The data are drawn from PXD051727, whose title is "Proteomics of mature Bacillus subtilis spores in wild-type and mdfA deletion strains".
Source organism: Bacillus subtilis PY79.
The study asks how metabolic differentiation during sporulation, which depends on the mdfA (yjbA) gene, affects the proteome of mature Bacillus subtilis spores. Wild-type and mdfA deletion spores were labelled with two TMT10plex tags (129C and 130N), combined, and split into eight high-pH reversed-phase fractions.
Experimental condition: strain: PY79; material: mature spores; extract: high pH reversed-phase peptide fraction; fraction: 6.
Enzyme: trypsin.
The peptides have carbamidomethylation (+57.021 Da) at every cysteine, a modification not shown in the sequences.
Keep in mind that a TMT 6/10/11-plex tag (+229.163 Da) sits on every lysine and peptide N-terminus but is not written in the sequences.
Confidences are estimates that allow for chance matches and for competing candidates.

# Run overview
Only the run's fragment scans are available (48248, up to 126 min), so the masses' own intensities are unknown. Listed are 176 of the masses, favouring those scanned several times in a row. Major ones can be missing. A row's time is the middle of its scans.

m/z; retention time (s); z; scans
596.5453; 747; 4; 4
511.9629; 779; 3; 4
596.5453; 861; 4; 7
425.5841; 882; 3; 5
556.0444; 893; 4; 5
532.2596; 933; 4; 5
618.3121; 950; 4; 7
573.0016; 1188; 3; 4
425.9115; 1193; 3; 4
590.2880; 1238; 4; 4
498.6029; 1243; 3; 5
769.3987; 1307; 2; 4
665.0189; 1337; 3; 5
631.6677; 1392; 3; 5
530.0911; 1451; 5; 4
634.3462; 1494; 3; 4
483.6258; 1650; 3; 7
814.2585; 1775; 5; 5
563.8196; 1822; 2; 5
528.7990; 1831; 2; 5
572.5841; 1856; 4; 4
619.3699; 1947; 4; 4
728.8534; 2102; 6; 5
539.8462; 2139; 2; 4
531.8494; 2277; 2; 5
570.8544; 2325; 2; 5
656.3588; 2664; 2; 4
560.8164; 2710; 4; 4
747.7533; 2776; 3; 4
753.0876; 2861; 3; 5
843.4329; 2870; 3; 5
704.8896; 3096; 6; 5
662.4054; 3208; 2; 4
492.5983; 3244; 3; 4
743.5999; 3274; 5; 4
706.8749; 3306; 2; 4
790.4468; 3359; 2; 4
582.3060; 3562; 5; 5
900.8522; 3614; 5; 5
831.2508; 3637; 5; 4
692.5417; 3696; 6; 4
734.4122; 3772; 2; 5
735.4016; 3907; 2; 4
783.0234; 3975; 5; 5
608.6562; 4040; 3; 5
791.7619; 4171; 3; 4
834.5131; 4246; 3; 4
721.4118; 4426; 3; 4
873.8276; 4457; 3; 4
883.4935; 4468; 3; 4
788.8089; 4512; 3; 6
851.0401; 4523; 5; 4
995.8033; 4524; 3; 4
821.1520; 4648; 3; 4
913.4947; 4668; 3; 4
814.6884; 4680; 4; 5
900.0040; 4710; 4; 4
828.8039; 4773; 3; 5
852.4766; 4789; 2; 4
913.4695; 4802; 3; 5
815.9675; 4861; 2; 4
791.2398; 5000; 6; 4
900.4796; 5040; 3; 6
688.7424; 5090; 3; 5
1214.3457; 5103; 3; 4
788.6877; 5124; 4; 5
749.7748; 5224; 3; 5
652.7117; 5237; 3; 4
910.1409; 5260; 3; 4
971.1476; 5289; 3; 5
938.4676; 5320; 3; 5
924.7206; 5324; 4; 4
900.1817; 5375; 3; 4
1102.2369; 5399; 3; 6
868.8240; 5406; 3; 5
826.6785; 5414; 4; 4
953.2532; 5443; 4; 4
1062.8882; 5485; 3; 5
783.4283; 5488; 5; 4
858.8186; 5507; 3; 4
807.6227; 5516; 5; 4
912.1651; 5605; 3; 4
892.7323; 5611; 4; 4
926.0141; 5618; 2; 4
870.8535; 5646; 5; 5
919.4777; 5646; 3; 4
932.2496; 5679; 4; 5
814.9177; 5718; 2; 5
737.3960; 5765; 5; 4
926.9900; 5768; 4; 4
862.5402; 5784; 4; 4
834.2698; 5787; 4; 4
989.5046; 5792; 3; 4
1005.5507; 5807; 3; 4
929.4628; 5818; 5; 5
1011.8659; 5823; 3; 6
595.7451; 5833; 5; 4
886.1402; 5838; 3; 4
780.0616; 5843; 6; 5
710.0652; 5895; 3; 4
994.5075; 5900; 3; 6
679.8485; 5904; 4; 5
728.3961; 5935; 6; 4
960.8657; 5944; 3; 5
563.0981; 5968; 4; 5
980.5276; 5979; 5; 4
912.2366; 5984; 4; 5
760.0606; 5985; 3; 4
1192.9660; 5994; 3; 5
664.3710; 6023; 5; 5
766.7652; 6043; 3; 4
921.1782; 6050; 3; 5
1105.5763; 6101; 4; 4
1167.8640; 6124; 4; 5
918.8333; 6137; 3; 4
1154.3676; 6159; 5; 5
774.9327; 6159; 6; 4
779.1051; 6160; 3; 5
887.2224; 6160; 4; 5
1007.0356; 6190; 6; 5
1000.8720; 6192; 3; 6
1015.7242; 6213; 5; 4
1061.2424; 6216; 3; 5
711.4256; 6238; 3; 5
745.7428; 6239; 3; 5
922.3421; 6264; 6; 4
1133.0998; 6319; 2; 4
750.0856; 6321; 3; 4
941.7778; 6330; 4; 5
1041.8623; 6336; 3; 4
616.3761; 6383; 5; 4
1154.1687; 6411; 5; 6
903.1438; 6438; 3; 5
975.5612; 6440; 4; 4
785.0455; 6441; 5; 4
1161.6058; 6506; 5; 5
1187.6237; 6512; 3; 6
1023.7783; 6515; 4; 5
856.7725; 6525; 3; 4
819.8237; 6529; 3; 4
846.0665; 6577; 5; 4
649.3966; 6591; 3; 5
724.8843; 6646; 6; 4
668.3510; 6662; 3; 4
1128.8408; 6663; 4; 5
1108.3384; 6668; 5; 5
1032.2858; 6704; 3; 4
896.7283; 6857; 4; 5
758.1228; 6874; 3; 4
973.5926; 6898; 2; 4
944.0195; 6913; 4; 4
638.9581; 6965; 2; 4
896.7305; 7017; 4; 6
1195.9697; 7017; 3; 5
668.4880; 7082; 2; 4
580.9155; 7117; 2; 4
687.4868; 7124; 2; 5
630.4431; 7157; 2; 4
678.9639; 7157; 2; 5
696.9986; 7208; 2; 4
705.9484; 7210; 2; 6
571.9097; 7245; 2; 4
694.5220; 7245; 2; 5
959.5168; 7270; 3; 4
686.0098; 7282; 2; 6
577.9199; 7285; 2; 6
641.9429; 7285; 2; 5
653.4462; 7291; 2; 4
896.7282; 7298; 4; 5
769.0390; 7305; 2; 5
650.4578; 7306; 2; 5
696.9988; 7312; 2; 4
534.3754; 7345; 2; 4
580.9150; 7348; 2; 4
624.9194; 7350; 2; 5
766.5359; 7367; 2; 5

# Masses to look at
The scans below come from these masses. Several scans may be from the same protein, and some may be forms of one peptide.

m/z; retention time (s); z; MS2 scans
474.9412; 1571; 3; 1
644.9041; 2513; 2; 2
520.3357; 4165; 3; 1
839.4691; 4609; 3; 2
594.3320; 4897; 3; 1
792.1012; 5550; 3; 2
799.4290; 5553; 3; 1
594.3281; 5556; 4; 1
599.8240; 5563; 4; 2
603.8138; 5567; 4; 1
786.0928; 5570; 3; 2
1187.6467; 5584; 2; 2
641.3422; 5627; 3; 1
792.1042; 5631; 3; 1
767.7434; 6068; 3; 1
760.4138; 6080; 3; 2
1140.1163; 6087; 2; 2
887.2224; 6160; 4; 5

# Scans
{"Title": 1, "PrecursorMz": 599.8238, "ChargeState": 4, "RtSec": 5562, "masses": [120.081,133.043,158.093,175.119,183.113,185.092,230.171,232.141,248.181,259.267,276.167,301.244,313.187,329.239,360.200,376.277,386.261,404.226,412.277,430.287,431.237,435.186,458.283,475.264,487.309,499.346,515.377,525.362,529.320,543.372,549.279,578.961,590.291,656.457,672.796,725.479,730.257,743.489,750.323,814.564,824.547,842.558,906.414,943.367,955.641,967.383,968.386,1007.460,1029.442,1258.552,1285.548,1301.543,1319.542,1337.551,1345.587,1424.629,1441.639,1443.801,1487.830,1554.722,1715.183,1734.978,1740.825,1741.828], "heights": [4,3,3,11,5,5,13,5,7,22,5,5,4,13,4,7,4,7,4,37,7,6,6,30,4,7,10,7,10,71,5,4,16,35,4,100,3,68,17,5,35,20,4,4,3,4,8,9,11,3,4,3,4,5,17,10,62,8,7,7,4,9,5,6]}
Interpreted peaks: y_1 +R = 175.12, y_2 +T = 276.17, y_3 +Q = 404.23, y_4 +A = 475.26, y_5 +D = 590.29, y_6 +C = 750.32, y_8 +GV = 906.41, y_9 +T = 1007.46, y_12++ +SID[Cation:Na] = 672.80, y_13 +P = 1441.64, y_14 +I = 1554.72, y_16 +SV = 1740.83, b_1 +V = 329.24, b_2 +T = 430.29, b_3 +I = 543.37, b_4 +I = 656.46, b_5 +S = 743.49, b_6 +V = 842.56, b_7 +I = 955.64, y_1-NH3 = 158.09, b_2-H2O = 412.28, b_3-H2O = 525.36, b_5-H2O = 725.48, b_6-H2O = 824.55, a_1 = 301.24, a_3 = 515.38, a_6 = 814.56, int. PS = 185.09, int. PSID[Cation:Na] = 435.19, imm. C(cam) = 133.04, whole tag = 230.17, y_16 M+1 = 1741.83
ID: VTIISVIPSIDTGVCDAQTR plus a sodium ion in place of a proton (+21.982 Da), site not determined 0.90

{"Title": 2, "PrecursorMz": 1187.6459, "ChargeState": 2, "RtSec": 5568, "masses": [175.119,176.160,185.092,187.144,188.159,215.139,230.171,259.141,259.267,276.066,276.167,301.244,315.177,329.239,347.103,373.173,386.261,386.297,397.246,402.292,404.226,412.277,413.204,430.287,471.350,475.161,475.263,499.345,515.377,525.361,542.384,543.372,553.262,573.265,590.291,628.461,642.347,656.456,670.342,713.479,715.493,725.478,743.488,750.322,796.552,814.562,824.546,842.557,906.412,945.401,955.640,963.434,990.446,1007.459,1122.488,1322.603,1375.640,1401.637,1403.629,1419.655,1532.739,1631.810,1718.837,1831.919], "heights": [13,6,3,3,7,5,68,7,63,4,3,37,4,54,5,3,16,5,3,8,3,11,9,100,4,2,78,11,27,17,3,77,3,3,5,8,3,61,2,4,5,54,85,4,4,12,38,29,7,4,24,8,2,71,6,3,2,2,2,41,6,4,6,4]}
Relative to scan 1, this peptide measures about 21.99 Da lighter. Recurring here: that scan's y_1, y_2, y_3, y_4, y_5, y_6, y_8 and y_9. Shifted by that mass: scan 1's y_13 to 1419.66, y_14 to 1532.74, y_16 to 1718.84.
Interpreted peaks: y_1 +R = 175.12, y_2 +T = 276.17, y_3 +Q = 404.23, y_4 +A = 475.26, y_5 +D = 590.29, y_6 +C = 750.32, y_8 +GV = 906.41, y_9 +T = 1007.46, y_10 +D = 1122.49, y_12 +SI = 1322.60, y_13 +P = 1419.66, y_14 +I = 1532.74, y_15 +V = 1631.81, y_16 +S = 1718.84, y_17 +I = 1831.92, b_1 +V = 329.24, b_2 +T = 430.29, b_3 +I = 543.37, b_4 +I = 656.46, b_5 +S = 743.49, b_6 +V = 842.56, b_7 +I = 955.64, y_2-NH3 = 259.14, y_5-NH3 = 573.27, y_13-H2O = 1401.64, b_2-H2O = 412.28, b_3-H2O = 525.36, b_5-H2O = 725.48, b_6-H2O = 824.55, a_1 = 301.24, a_2 = 402.29, a_3 = 515.38, a_4 = 628.46, a_5 = 715.49, a_6 = 814.56, int. PS = 185.09, int. TI-CO = 187.14, int. TI = 215.14, int. CD = 276.07, int. CDA = 347.10, int. DTGV = 373.17, int. SVIP = 397.25, int. PSID = 413.20, int. CDAQ = 475.16, whole tag = 230.17
ID: VTIISVIPSIDTGVCDAQTR 0.99

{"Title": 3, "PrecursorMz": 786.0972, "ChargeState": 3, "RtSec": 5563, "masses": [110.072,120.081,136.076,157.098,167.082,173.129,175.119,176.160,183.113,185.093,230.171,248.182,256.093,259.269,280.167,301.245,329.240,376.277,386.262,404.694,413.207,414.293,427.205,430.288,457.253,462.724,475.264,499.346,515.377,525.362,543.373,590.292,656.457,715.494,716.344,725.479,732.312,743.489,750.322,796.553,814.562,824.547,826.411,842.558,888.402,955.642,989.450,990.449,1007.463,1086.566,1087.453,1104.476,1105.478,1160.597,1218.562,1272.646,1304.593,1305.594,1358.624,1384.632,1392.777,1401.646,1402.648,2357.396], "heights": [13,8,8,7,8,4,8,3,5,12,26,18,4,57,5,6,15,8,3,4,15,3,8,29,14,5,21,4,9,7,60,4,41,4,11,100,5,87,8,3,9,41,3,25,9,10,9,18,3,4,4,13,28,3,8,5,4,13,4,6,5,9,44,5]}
Interpreted peaks: -
ID: no peptide assigned

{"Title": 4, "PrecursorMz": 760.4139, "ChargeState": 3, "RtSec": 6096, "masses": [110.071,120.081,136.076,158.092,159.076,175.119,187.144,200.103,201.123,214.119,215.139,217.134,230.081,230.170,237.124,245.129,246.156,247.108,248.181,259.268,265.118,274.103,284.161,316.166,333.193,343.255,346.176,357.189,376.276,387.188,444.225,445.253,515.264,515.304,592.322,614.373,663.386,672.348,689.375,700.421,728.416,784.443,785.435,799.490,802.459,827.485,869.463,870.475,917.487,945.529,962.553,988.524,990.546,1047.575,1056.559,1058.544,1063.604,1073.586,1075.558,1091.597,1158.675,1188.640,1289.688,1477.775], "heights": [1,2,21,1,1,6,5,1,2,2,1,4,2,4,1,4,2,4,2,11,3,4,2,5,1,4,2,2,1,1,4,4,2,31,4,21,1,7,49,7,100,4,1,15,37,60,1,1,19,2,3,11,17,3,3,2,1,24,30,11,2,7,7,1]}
Interpreted peaks: y_1 +R = 175.12, y_2 +A = 246.16, y_4 +AQ = 445.25, y_5 +F = 592.32, y_6 +P = 689.38, y_7 +L = 802.46, y_8 +D = 917.49, y_9 +A = 988.52, y_10 +S = 1075.56, y_11 +I = 1188.64, y_12 +T = 1289.69, b_1 +L = 343.26, b_3 +GD = 515.30, b_4 +V = 614.37, b_5 +N = 728.42, b_6 +V = 827.49, b_7 +Y = 990.55, b_8 +T = 1091.60, b_12 = 1477.78, y_1-NH3 = 158.09, y_3-NH3 = 357.19, y_6-NH3 = 672.35, y_7-NH3 = 785.44, b_8-H2O = 1073.59, a_5 = 700.42, a_6 = 799.49, a_7 = 962.55, a_8 = 1063.60, int. SA = 159.08, int. TI-CO = 187.14, int. AQ = 200.10, int. IS = 201.12, int. VN = 214.12, int. TI = 215.14, int. PF-CO = 217.13, int. YT-CO = 237.12, int. PF = 245.13, int. YT-H2O = 247.11, int. YT = 265.12, int. SAD = 274.10, int. PFA = 316.17, int. ISAD = 387.19, int. PFAQ = 444.23, int. PFAQA = 515.26, imm. F = 120.08, imm. Y = 136.08, whole tag = 230.17
ID: LGDVNVYTISADLPFAQAR 0.99

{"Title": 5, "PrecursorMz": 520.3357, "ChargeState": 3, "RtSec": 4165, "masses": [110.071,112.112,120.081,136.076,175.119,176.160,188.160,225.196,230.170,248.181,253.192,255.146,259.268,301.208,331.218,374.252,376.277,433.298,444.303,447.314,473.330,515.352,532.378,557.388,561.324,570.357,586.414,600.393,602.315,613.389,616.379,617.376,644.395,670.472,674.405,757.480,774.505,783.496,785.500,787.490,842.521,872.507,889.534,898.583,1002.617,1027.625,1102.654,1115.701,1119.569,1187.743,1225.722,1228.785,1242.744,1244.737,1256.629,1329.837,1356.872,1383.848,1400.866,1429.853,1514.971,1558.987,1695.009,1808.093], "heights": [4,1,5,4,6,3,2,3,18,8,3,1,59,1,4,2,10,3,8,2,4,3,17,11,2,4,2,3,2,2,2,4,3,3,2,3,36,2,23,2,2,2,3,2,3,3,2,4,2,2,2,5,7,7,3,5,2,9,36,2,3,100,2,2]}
Interpreted peaks: y_1 +R = 175.12, y_2 +K = 532.38, y_4 +LE = 774.51, y_5 +D = 889.53, y_6 +L = 1002.62, y_7 +L = 1115.70, y_8 +L = 1228.79, b_1 +T = 331.22, b_2 +L = 444.30, b_3 +L = 557.39, b_4 +L = 670.47, b_5 +D = 785.50, b_6 +L = 898.58, b_7 +E = 1027.63, y_2-NH3 = 515.35, y_3-NH3 = 644.40, y_4-NH3 = 757.48, y_5-NH3 = 872.51, precursor = 1558.99, int. LEK = 600.39, whole tag = 230.17
ID: TLLLDLEKR 0.99

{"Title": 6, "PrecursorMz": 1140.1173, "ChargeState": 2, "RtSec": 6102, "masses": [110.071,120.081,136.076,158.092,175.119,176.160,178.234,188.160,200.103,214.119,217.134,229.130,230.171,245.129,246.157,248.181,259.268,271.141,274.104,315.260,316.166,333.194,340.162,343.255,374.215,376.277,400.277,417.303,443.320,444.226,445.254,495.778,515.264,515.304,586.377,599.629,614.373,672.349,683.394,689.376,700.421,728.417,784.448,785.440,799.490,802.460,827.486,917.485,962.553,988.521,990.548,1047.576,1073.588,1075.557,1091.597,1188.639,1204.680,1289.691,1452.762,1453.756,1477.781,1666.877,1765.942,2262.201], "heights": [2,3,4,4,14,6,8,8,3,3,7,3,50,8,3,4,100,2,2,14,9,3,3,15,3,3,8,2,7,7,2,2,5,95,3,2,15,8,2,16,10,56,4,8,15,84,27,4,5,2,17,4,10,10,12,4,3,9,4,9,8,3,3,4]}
The same neutral mass as scan 4, at another charge and at about the same time. Recurring here: that scan's y_4, y_6, y_7, y_8, y_9, y_10, y_11 and y_12.
Interpreted peaks: y_1 +R = 175.12, y_2 +A = 246.16, y_3 +Q = 374.22, y_4 +A = 445.25, y_6 +PF = 689.38, y_7 +L = 802.46, y_8 +D = 917.49, y_9 +A = 988.52, y_10 +S = 1075.56, y_11 +I = 1188.64, y_12 +T = 1289.69, y_13 +Y = 1452.76, b_1 +L = 343.26, b_2 +G = 400.28, b_3 +D = 515.30, b_4 +V = 614.37, b_5 +N = 728.42, b_6 +V = 827.49, b_7 +Y = 990.55, b_8 +T = 1091.60, b_9 +I = 1204.68, b_12 +SAD = 1477.78, y_1-NH3 = 158.09, y_2-NH3 = 229.13, y_6-NH3 = 672.35, y_7-NH3 = 785.44, b_8-H2O = 1073.59, a_1 = 315.26, a_4 = 586.38, a_5 = 700.42, a_6 = 799.49, a_7 = 962.55, int. AQ = 200.10, int. VN = 214.12, int. PF-CO = 217.13, int. PF = 245.13, int. AQA = 271.14, int. SAD = 274.10, int. PFA = 316.17, int. PFAQ = 444.23, int. PFAQA = 515.26, imm. F = 120.08, imm. Y = 136.08, whole tag = 230.17
ID: LGDVNVYTISADLPFAQAR 0.99

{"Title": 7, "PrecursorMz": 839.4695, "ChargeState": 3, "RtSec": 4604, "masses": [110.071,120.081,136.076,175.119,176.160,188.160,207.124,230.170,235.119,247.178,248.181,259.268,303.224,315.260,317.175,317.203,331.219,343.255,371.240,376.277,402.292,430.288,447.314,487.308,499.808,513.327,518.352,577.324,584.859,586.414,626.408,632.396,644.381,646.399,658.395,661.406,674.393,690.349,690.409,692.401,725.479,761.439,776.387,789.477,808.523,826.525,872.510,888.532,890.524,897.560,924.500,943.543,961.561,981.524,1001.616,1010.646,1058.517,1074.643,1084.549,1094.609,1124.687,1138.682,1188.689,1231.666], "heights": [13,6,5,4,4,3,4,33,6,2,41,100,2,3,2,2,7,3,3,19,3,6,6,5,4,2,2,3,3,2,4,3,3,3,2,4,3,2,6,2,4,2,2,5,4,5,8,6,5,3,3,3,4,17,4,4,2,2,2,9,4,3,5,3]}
Interpreted peaks: y_1 +K = 376.28, y_2 +A = 447.31, y_3 +A = 518.35, y_4 +N = 632.40, y_5 +E = 761.44, y_6 +Y = 924.50, y_7 +G = 981.52, y_8 +I = 1094.61, y_9 +H = 1231.67, b_1 +S = 317.20, b_2 +L = 430.29, b_3 +M[Oxidation] = 577.32, b_4 +L = 690.41, b_5 +V = 789.48, b_6 +T = 890.52, b_7 +A = 961.56, b_8 +L = 1074.64, b_9 +N = 1188.69, b_3-CH4SO = 513.33, b_4-CH4SO = 626.41, b_5-CH4SO = 725.48, b_6-CH4SO = 826.53, b_6-H2O = 872.51, b_7-CH4SO = 897.56, b_7-H2O = 943.54, b_8-CH4SO = 1010.65, b_9-CH4SO = 1124.69, a_2 = 402.29, imm. H = 110.07, imm. Y = 136.08, whole tag = 230.17
ID: SLM[Oxidation]LVTALNPHIGYENAAK 0.99

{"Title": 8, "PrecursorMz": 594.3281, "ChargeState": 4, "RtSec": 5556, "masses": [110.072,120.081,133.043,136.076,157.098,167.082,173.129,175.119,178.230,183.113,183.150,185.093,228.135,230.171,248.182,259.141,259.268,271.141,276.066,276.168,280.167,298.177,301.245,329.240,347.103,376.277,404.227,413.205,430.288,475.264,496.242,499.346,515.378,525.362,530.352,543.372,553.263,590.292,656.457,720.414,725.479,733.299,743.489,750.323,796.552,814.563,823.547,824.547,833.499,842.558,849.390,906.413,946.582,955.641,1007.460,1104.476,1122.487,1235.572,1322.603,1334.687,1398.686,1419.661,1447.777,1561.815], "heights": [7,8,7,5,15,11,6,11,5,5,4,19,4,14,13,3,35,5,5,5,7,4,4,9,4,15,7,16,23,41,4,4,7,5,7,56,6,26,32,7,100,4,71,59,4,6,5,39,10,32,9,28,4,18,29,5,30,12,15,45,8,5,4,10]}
The same neutral mass as scan 2, at another charge and at about the same time. The peaks in common include scan 2's y_4, y_5, y_6, y_8, y_9, y_10, y_12 and y_13.
Interpreted peaks: y_1 +R = 175.12, y_2 +T = 276.17, y_3 +Q = 404.23, y_4 +A = 475.26, y_5 +D = 590.29, y_6 +C = 750.32, y_7 +V = 849.39, y_8 +G = 906.41, y_9 +T = 1007.46, y_10 +D = 1122.49, y_11 +I = 1235.57, y_12 +S = 1322.60, y_13 +P = 1419.66, b_1 +V = 329.24, b_2 +T = 430.29, b_3 +I = 543.37, b_4 +I = 656.46, b_5 +S = 743.49, b_6 +V = 842.56, b_7 +I = 955.64, y_2-NH3 = 259.14, y_6-NH3 = 733.30, y_10-H2O = 1104.48, b_3-H2O = 525.36, b_5-H2O = 725.48, b_6-H2O = 824.55, a_1 = 301.25, a_3 = 515.38, a_6 = 814.56, int. GV = 157.10, int. PS-H2O = 167.08, int. PS = 185.09, int. CD = 276.07, int. IPS-H2O = 280.17, int. IPS = 298.18, int. CDA = 347.10, int. PSID = 413.21, imm. C(cam) = 133.04, whole tag = 230.17
ID: VTIISVIPSIDTGVCDAQTR 0.99

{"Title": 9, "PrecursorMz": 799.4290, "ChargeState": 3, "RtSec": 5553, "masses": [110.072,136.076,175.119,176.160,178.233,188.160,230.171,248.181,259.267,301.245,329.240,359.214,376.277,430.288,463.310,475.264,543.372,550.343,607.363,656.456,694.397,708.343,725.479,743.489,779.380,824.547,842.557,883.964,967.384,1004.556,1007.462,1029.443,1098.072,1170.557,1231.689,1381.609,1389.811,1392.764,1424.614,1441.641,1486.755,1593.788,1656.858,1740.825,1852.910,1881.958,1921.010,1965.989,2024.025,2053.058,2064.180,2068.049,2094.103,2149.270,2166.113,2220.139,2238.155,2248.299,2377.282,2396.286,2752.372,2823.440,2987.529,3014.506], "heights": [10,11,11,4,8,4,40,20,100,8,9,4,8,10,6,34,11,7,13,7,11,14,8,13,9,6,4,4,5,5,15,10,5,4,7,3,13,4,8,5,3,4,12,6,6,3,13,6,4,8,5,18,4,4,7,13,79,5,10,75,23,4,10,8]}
The same neutral mass as scan 1, at another charge and at about the same time. The peaks in common include scan 1's b_4, b_5, b_6, y_1, y_4, y_9, y_13 and y_16.
Interpreted peaks: y_1 +R = 175.12, y_4 +AQT = 475.26, y_9 = 1007.46, y_13 = 1441.64, y_16 +SVI = 1740.83, y_19 +TII = 2068.05, b_1 +V = 329.24, b_2 +T = 430.29, b_3 +I = 543.37, b_4 +I = 656.46, b_5 +S = 743.49, b_6 +V = 842.56, b_11 = 1389.81, y_13-NH3 = 1424.61, b_5-H2O = 725.48, b_6-H2O = 824.55, a_1 = 301.25, precursor = 2396.29, whole tag = 230.17
ID: VTIISVIPSIDTGVCDAQTR, carrying a sodium ion in place of a proton (+21.982 Da) at an undetermined site 0.90

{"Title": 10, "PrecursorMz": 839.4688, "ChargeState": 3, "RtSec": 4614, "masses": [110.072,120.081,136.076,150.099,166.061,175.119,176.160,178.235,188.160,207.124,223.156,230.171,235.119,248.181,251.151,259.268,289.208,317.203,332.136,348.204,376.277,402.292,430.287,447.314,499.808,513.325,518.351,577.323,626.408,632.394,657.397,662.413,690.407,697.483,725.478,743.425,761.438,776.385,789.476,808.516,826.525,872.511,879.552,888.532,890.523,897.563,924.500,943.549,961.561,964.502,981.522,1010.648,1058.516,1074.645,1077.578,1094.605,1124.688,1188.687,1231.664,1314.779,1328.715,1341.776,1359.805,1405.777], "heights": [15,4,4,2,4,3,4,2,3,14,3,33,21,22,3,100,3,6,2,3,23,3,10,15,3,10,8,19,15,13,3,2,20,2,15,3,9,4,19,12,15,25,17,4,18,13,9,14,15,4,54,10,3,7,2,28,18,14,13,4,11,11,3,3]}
The same precursor as scan 7 and at about the same time. Shared peaks include that scan's y_2, y_3, y_4, y_5, y_6, y_7, y_8 and y_9.
Interpreted peaks: y_1 +K = 376.28, y_2 +A = 447.31, y_3 +A = 518.35, y_4 +N = 632.39, y_5 +E = 761.44, y_6 +Y = 924.50, y_7 +G = 981.52, y_8 +I = 1094.61, y_9 +H = 1231.66, y_10 +P = 1328.72, b_1 +S = 317.20, b_2 +L = 430.29, b_3 +M[Oxidation] = 577.32, b_4 +L = 690.41, b_5 +V = 789.48, b_6 +T = 890.52, b_7 +A = 961.56, b_8 +L = 1074.65, b_9 +N = 1188.69, y_5-H2O = 743.43, y_7-NH3 = 964.50, y_8-NH3 = 1077.58, b_3-CH4SO = 513.33, b_4-CH4SO = 626.41, b_5-CH4SO = 725.48, b_6-CH4SO = 826.53, b_6-H2O = 872.51, b_7-CH4SO = 897.56, b_7-H2O = 943.55, b_8-CH4SO = 1010.65, b_9-CH4SO = 1124.69, b_11-NH3 = 1405.78, a_1 = 289.21, a_2 = 402.29, a_4 = 662.41, int. PH-CO = 207.12, int. HI-CO = 223.16, int. PH = 235.12, int. HI = 251.15, int. PHI = 348.20, imm. H = 110.07, imm. Y = 136.08, whole tag = 230.17
ID: SLM[Oxidation]LVTALNPHIGYENAAK 0.99

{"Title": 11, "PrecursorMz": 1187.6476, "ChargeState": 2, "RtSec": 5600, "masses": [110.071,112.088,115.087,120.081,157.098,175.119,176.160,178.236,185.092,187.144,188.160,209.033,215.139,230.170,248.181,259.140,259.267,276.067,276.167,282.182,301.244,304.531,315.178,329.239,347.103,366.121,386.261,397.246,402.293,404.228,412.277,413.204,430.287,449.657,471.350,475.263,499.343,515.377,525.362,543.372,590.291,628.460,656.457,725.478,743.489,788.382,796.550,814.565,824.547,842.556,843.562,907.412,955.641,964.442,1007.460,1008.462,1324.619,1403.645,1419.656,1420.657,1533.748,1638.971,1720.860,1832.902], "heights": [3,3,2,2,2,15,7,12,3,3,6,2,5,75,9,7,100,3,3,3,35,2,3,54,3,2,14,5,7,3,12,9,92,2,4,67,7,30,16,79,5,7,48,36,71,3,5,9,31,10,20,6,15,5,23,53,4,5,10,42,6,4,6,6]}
Same neutral mass as scan 8, at another charge. Recurring here: that scan's b_7, y_1, y_2, y_3, y_4, y_5, y_9 and y_13.
Interpreted peaks: y_1 +R = 175.12, y_2 +T = 276.17, y_3 +Q = 404.23, y_4 +A = 475.26, y_5 +D = 590.29, y_9 = 1007.46, y_13 = 1419.66, b_1 +V = 329.24, b_2 +T = 430.29, b_3 +I = 543.37, b_4 +I = 656.46, b_5 +S = 743.49, b_6 +V = 842.56, b_7 +I = 955.64, y_2-NH3 = 259.14, b_2-H2O = 412.28, b_3-H2O = 525.36, b_5-H2O = 725.48, b_6-H2O = 824.55, a_1 = 301.24, a_2 = 402.29, a_3 = 515.38, a_4 = 628.46, a_6 = 814.57, int. GV = 157.10, int. PS = 185.09, int. TI-CO = 187.14, int. TI = 215.14, int. CD = 276.07, int. CDA = 347.10, int. SVIP = 397.25, int. PSID = 413.20, imm. R-NH3 = 112.09, whole tag = 230.17
ID: VTIISVIPSIDTGVCDAQTR 0.99

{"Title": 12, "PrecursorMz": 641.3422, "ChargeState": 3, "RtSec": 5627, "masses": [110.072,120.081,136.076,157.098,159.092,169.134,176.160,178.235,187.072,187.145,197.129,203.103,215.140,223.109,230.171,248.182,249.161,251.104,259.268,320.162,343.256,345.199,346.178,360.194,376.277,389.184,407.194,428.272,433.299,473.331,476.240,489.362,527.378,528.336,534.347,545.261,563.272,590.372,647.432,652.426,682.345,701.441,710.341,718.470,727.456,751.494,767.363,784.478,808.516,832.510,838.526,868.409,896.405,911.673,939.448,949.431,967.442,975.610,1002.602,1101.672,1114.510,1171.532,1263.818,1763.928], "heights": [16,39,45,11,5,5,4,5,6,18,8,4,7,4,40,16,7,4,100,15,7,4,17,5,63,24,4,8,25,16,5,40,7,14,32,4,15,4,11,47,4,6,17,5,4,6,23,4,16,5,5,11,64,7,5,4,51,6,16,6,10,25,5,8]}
Interpreted peaks: y_1 +K = 376.28, y_2 +I = 489.36, y_3 +Y = 652.43, y_4 +V = 751.49, y_5 +G = 808.52, b_1 +D = 345.20, b_2 +M = 476.24, b_3 +S = 563.27, b_4 +F = 710.34, b_5 +G = 767.36, b_6 +E = 896.41, b_7 +A = 967.44, b_8 +F = 1114.51, b_9 +G = 1171.53, b_3-H2O = 545.26, b_7-H2O = 949.43, a_4 = 682.35, a_6 = 868.41, a_7 = 939.45, int. GV = 157.10, int. GE = 187.07, int. GVY = 320.16, imm. F = 120.08, imm. Y = 136.08, whole tag = 230.17
ID: DMSFGEAFGVYIK 0.99

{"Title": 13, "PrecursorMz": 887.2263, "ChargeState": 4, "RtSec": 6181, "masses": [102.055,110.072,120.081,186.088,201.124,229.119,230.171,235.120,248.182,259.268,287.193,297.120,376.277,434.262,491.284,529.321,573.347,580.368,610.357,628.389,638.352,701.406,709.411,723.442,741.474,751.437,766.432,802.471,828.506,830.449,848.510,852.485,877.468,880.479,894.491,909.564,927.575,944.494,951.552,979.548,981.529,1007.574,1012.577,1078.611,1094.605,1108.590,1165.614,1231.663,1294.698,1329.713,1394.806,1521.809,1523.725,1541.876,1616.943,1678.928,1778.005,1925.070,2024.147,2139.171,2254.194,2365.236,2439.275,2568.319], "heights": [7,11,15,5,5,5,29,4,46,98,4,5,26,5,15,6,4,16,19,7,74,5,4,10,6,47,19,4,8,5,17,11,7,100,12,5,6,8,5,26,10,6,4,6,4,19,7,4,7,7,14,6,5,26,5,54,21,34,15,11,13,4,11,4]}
Interpreted peaks: y_1 +K = 376.28, y_7 = 981.53, y_8 +I = 1094.61, y_9 +H = 1231.66, b_3 +ETI = 573.35, b_4 +Q = 701.41, b_5 +E = 830.45, b_6 +N = 944.49, imm. E = 102.06, imm. H = 110.07, whole tag = 230.17
ID: ETIQENLSNSLM[Oxidation]LVTALNPHIGYENAAK as its M+1 isotope 0.80

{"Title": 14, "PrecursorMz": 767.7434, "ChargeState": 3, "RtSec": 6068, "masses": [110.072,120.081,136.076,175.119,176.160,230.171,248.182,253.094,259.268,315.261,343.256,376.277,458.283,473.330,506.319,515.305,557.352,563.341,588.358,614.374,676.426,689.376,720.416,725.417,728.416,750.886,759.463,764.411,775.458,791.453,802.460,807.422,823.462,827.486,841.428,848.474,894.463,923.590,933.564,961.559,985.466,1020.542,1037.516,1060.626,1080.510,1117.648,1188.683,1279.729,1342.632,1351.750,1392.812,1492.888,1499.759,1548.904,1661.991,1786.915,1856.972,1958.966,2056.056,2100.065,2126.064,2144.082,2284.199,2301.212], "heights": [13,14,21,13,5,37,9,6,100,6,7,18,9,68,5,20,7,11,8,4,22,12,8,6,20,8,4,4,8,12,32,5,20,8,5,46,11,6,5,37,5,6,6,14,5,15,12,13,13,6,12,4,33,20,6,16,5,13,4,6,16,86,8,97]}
Against scan 6, the neutral mass is about 21.99 Da heavier. Recurring here: scan 6's b_1, b_3, b_4, b_5, b_6, y_1, y_6 and y_7. Shifted by that mass: scan 6's b_12 to 1499.76.
Interpreted peaks: y_1 +R = 175.12, y_6 = 689.38, y_7 +L = 802.46, y_16 = 1786.92, y_18 +GD = 1958.97, b_1 +L = 343.26, b_3 +GD = 515.31, b_4 +V = 614.37, b_5 +N = 728.42, b_6 +V = 827.49, b_12 = 1499.76, b_15 +LPF = 1856.97, b_17 +AQ = 2056.06, y_10-NH3 = 1080.51, a_1 = 315.26, precursor = 2301.21, imm. F = 120.08, imm. Y = 136.08, whole tag = 230.17
ID: LGDVNVYTISADLPFAQAR with a sodium ion in place of a proton (+21.982 Da); the site is not settled 0.90

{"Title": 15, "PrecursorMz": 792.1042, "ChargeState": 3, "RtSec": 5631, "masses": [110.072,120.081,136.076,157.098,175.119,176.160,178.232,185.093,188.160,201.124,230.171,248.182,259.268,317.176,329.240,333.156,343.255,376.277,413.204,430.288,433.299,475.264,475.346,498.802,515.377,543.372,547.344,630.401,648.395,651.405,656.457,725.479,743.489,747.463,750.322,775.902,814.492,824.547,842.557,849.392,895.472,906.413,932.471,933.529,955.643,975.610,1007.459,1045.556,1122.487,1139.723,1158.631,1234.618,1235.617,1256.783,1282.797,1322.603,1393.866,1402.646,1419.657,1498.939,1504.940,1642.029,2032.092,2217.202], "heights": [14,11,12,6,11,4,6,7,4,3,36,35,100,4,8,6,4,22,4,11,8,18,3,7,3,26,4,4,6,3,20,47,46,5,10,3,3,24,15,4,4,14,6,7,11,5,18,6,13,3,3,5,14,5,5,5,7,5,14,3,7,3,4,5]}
The same neutral mass as scan 8, in a different charge state. Recurring here: scan 8's y_4, y_6, y_7, y_8, y_9, y_10, y_12 and y_13.
Interpreted peaks: y_1 +R = 175.12, y_4 +AQT = 475.26, y_6 +CD = 750.32, y_7 +V = 849.39, y_8 +G = 906.41, y_9 +T = 1007.46, y_10 +D = 1122.49, y_12 +SI = 1322.60, y_13 +P = 1419.66, b_1 +V = 329.24, b_2 +T = 430.29, b_3 +I = 543.37, b_4 +I = 656.46, b_5 +S = 743.49, b_6 +V = 842.56, b_7 +I = 955.64, b_9 +PS = 1139.72, b_5-H2O = 725.48, b_6-H2O = 824.55, a_3 = 515.38, int. GV = 157.10, int. PS = 185.09, int. IS = 201.12, int. PSID = 413.20, whole tag = 230.17
ID: VTIISVIPSIDTGVCDAQTR 0.90

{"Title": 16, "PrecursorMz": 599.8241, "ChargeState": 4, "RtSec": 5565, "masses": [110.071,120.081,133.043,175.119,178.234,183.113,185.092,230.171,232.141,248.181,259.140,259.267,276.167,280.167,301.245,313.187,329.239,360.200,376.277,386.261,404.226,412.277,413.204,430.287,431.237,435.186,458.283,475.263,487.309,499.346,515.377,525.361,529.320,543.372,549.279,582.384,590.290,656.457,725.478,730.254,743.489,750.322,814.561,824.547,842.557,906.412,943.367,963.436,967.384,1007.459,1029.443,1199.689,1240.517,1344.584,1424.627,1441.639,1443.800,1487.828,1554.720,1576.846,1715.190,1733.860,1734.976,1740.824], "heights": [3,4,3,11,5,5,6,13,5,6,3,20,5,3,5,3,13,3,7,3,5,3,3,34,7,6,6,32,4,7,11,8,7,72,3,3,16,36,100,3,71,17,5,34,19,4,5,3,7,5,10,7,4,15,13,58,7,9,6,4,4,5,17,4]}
Same precursor as scan 1 and at about the same time. Shared peaks include scan 1's y_4, y_5, y_6, y_8, y_9, y_13, y_14 and y_16.
Interpreted peaks: y_1 +R = 175.12, y_2 +T = 276.17, y_3 +Q = 404.23, y_4 +A = 475.26, y_5 +D = 590.29, y_6 +C = 750.32, y_8 +GV = 906.41, y_9 +T = 1007.46, y_12 +SID[Cation:Na] = 1344.58, y_13 +P = 1441.64, y_14 +I = 1554.72, y_16 +SV = 1740.82, b_1 +V = 329.24, b_2 +T = 430.29, b_3 +I = 543.37, b_4 +I = 656.46, b_5 +S = 743.49, b_6 +V = 842.56, y_2-NH3 = 259.14, y_11-NH3 = 1240.52, b_2-H2O = 412.28, b_3-H2O = 525.36, b_5-H2O = 725.48, b_6-H2O = 824.55, a_1 = 301.25, a_3 = 515.38, a_6 = 814.56, int. PS = 185.09, int. PSID[Cation:Na] = 435.19, imm. C(cam) = 133.04, whole tag = 230.17
ID: VTIISVIPSIDTGVCDAQTR with a sodium ion in place of a proton (+21.982 Da) (unlocalised) 0.90

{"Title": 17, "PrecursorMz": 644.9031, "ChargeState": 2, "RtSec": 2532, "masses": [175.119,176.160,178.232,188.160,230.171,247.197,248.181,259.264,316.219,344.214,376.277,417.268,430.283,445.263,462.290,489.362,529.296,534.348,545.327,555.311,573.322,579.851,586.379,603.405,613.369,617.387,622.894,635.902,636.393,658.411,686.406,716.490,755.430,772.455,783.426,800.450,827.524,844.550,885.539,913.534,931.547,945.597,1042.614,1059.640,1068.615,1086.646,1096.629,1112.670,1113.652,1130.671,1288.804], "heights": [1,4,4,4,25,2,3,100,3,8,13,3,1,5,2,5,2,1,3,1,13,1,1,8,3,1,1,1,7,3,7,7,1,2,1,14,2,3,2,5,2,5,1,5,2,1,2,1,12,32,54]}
Interpreted peaks: y_1 +K = 376.28, y_2 +L = 489.36, y_3 +N = 603.41, y_4 +L = 716.49, y_5 +Q = 844.55, y_6 +T = 945.60, b_1 +N = 344.21, b_2 +T = 445.26, b_3 +Q = 573.32, b_4 +L = 686.41, b_5 +N = 800.45, b_6 +L = 913.53, y_3-NH3 = 586.38, y_5-NH3 = 827.52, b_3-H2O = 555.31, b_5-NH3 = 783.43, a_1 = 316.22, a_2 = 417.27, a_3 = 545.33, a_4 = 658.41, a_5 = 772.46, a_6 = 885.54, precursor-H2O++ = 635.90, precursor-NH3++ = 636.39, precursor = 1288.80, whole tag = 230.17
ID: NTQLNLK 0.99

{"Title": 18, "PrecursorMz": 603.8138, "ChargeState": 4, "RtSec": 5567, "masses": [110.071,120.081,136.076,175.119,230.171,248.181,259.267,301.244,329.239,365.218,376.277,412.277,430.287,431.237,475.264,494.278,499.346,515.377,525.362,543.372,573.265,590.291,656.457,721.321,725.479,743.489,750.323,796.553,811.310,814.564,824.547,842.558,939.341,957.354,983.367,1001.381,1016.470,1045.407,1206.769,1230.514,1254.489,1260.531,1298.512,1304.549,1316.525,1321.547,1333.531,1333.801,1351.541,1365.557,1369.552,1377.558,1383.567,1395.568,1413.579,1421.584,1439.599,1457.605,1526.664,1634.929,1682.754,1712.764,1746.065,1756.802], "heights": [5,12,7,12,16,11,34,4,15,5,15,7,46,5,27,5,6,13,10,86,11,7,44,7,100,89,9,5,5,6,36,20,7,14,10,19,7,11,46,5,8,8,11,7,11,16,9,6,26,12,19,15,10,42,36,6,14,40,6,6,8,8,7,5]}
Relative to scan 15, the neutral mass is about 37.94 Da heavier. Shared peaks include that scan's b_2, b_3, b_4, b_5, b_6, y_1, y_4 and y_6. Shifted by that mass: scan 15's y_13 to 1457.61.
Interpreted peaks: y_1 +R = 175.12, y_4 +AQT = 475.26, y_5 +D = 590.29, y_6 +C = 750.32, y_13 = 1457.61, y_16 +SVI = 1756.80, b_1 +V = 329.24, b_2 +T = 430.29, b_3 +I = 543.37, b_4 +I = 656.46, b_5 +S = 743.49, b_6 +V = 842.56, y_5-NH3 = 573.27, y_13-H2O = 1439.60, b_2-H2O = 412.28, b_3-H2O = 525.36, b_5-H2O = 725.48, b_6-H2O = 824.55, a_1 = 301.24, a_3 = 515.38, a_6 = 814.56, whole tag = 230.17
ID: VTIISVIPSIDTGVCDAQTR plus a calcium ion in place of two protons (+37.947 Da), site not determined 0.90

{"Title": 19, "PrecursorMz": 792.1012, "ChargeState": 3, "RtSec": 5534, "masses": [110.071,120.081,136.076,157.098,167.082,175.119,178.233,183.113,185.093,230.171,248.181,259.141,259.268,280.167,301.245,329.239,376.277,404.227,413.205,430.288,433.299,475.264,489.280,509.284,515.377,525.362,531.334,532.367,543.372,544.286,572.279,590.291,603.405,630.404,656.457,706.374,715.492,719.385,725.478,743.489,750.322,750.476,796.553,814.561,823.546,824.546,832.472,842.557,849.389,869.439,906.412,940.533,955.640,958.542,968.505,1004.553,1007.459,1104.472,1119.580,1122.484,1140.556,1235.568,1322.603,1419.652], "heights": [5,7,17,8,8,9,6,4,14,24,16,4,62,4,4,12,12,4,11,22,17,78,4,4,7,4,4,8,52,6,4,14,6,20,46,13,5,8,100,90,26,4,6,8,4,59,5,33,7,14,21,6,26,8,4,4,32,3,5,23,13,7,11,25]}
The same neutral mass as scan 11, at another charge. Shared peaks include that scan's b_6, b_7, y_1, y_3, y_4, y_5, y_9 and y_13.
Interpreted peaks: y_1 +R = 175.12, y_3 +QT = 404.23, y_4 +A = 475.26, y_5 +D = 590.29, y_6 +C = 750.32, y_7 +V = 849.39, y_8 +G = 906.41, y_9 +T = 1007.46, y_10 +D = 1122.48, y_11 +I = 1235.57, y_12 +S = 1322.60, y_13 +P = 1419.65, b_1 +V = 329.24, b_2 +T = 430.29, b_3 +I = 543.37, b_4 +I = 656.46, b_5 +S = 743.49, b_6 +V = 842.56, b_7 +I = 955.64, y_2-NH3 = 259.14, y_5-H2O = 572.28, y_10-H2O = 1104.47, b_3-H2O = 525.36, b_5-H2O = 725.48, b_6-H2O = 824.55, a_1 = 301.25, a_3 = 515.38, a_5 = 715.49, a_6 = 814.56, int. GV = 157.10, int. PS-H2O = 167.08, int. PS = 185.09, int. PSID = 413.21, whole tag = 230.17
ID: VTIISVIPSIDTGVCDAQTR 0.99

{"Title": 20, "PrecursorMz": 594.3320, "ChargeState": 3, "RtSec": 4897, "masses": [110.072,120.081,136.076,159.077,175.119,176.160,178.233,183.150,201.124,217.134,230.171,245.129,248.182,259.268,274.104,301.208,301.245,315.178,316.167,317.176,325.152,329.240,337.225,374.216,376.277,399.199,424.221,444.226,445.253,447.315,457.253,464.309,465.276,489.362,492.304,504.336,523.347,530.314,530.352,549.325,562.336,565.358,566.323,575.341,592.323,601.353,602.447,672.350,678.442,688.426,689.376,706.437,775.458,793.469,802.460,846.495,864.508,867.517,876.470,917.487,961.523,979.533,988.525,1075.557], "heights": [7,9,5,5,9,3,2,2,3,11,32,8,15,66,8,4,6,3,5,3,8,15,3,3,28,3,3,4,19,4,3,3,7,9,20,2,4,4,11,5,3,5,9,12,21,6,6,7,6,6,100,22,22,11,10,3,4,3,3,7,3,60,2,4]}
Against scan 4, this peptide measures about 498.25 Da lighter. The peaks in common include scan 4's y_1, y_4, y_5, y_6, y_7, y_8, y_9 and y_10. Moved by the same mass: scan 4's b_6 to 329.24 (b_1 here), b_7 to 492.30 (b_2 here), b_12 to 979.53 (b_7 here).
Interpreted peaks: y_1 +R = 175.12, y_3 +QA = 374.22, y_4 +A = 445.25, y_5 +F = 592.32, y_6 +P = 689.38, y_7 +L = 802.46, y_8 +D = 917.49, y_9 +A = 988.53, y_10 +S = 1075.56, b_1 +V = 329.24, b_2 +Y = 492.30, b_4 +TI = 706.44, b_5 +S = 793.47, b_6 +A = 864.51, b_7 +D = 979.53, y_6-NH3 = 672.35, b_3-H2O = 575.34, b_4-H2O = 688.43, b_5-H2O = 775.46, b_6-H2O = 846.50, b_7-H2O = 961.52, a_1 = 301.25, a_2 = 464.31, a_3 = 565.36, a_4 = 678.44, int. SA = 159.08, int. IS = 201.12, int. PF-CO = 217.13, int. PF = 245.13, int. SAD = 274.10, int. PFA = 316.17, int. PFAQ = 444.23, imm. F = 120.08, imm. Y = 136.08, whole tag = 230.17
ID: VYTISADLPFAQAR 0.99

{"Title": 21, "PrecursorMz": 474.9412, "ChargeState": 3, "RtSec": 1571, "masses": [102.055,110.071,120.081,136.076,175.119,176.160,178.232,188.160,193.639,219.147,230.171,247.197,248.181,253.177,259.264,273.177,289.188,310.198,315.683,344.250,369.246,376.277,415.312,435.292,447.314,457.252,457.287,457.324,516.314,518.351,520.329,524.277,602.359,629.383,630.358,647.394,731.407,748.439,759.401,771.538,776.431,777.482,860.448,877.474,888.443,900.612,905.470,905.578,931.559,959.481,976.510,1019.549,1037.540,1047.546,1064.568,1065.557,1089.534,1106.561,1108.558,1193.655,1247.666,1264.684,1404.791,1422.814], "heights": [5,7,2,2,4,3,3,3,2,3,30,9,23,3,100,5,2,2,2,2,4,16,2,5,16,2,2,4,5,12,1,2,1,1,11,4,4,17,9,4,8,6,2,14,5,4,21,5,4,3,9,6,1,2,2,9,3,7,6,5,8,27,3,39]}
Interpreted peaks: y_1 +K = 376.28, y_2 +A = 447.31, y_3 +A = 518.35, y_7 = 1037.54, b_1++ +R = 193.64, b_4 +FNE = 776.43, b_5 +E = 905.47, b_6 +A = 976.51, b_7 +A = 1047.55, b_7++ = 524.28, y_4-H2O = 629.38, y_7-H2O = 1019.55, b_2-NH3 = 516.31, b_3-NH3 = 630.36, b_3-NH3++ = 315.68, b_4-NH3 = 759.40, b_5-NH3 = 888.44, b_6-NH3 = 959.48, a_5 = 877.47, precursor = 1422.81, imm. E = 102.06, imm. F = 120.08, whole tag = 230.17
ID: RFNEEAAK 0.98

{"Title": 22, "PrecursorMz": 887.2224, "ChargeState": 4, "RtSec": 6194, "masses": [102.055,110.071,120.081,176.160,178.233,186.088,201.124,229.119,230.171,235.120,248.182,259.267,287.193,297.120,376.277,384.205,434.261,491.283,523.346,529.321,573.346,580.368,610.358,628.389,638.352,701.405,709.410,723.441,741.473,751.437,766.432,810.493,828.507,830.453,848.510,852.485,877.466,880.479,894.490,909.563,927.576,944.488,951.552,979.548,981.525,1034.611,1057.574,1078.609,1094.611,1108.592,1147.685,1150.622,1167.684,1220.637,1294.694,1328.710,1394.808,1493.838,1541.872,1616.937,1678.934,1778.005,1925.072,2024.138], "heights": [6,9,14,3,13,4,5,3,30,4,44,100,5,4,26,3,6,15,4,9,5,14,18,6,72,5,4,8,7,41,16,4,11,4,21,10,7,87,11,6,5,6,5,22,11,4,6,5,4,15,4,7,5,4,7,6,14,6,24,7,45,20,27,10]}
Interpreted peaks: y_1 +K = 376.28, y_7 = 981.53, y_8 +I = 1094.61, y_10 +PH = 1328.71, b_3 +ETI = 573.35, b_4 +Q = 701.41, b_5 +E = 830.45, b_6 +N = 944.49, b_7 +L = 1057.57, imm. E = 102.06, imm. H = 110.07, whole tag = 230.17
ID: ETIQENLSNSLM[Oxidation]LVTALNPHIGYENAAK as its M+1 isotope 0.55; else ETIQENLSN[Deamidated]SLM[Oxidation]LVTALNPHIGYENAAK 0.20; else ETIQENLSNSLM[Oxidation]LVTALN[Deamidated]PHIGYENAAK 0.15

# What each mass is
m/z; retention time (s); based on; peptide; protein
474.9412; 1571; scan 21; RFNEEAAK; tpx
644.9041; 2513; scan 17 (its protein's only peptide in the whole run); NTQLNLK; tuaF (rests on one peptide)
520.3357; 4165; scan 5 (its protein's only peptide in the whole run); TLLLDLEKR; adaB (rests on one peptide)
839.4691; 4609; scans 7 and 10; SLM[Oxidation]LVTALNPHIGYENAAK; fumC
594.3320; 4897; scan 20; VYTISADLPFAQAR; tpx
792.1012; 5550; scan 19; VTIISVIPSIDTGVCDAQTR; tpx
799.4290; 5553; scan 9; VTIISVIPSIDTGVCDAQTR with a sodium ion in place of a proton (+21.982 Da); the site is not settled; tpx
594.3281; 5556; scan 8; VTIISVIPSIDTGVCDAQTR; tpx
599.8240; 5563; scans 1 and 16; VTIISVIPSIDTGVCDAQTR with a sodium ion in place of a proton (+21.982 Da); the site is not settled; tpx
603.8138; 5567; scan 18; VTIISVIPSIDTGVCDAQTR + a calcium ion in place of two protons (+37.947 Da) (site open); tpx
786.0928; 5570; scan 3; unknown; -
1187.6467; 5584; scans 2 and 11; VTIISVIPSIDTGVCDAQTR; tpx
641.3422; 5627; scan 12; DMSFGEAFGVYIK; tpx
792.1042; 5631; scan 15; VTIISVIPSIDTGVCDAQTR; tpx
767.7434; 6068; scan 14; LGDVNVYTISADLPFAQAR and a sodium ion in place of a proton (+21.982 Da), position not fixed by the fragments; tpx
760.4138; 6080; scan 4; LGDVNVYTISADLPFAQAR; tpx
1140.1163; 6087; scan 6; LGDVNVYTISADLPFAQAR; tpx
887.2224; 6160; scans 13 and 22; ETIQENLSNSLM[Oxidation]LVTALNPHIGYENAAK as its M+1 isotope (uncertain); fumC, if the peptide is right

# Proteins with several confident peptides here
- Scans 1, 2, 4, 6, 8, 9, 11, 12, 14, 15, 16, 18, 19, 20 and 21: 5 peptides of Thiol peroxidase (tpx, P80864). These scans cover residues 46-92 and 110-122 of its 167 residues.
- Scans 7, 10 and 22: 2 peptides of Fumarate hydratase class II (fumC, P07343). These scans cover residues 394-421 of its 462 residues. Scan 13 may belong here too.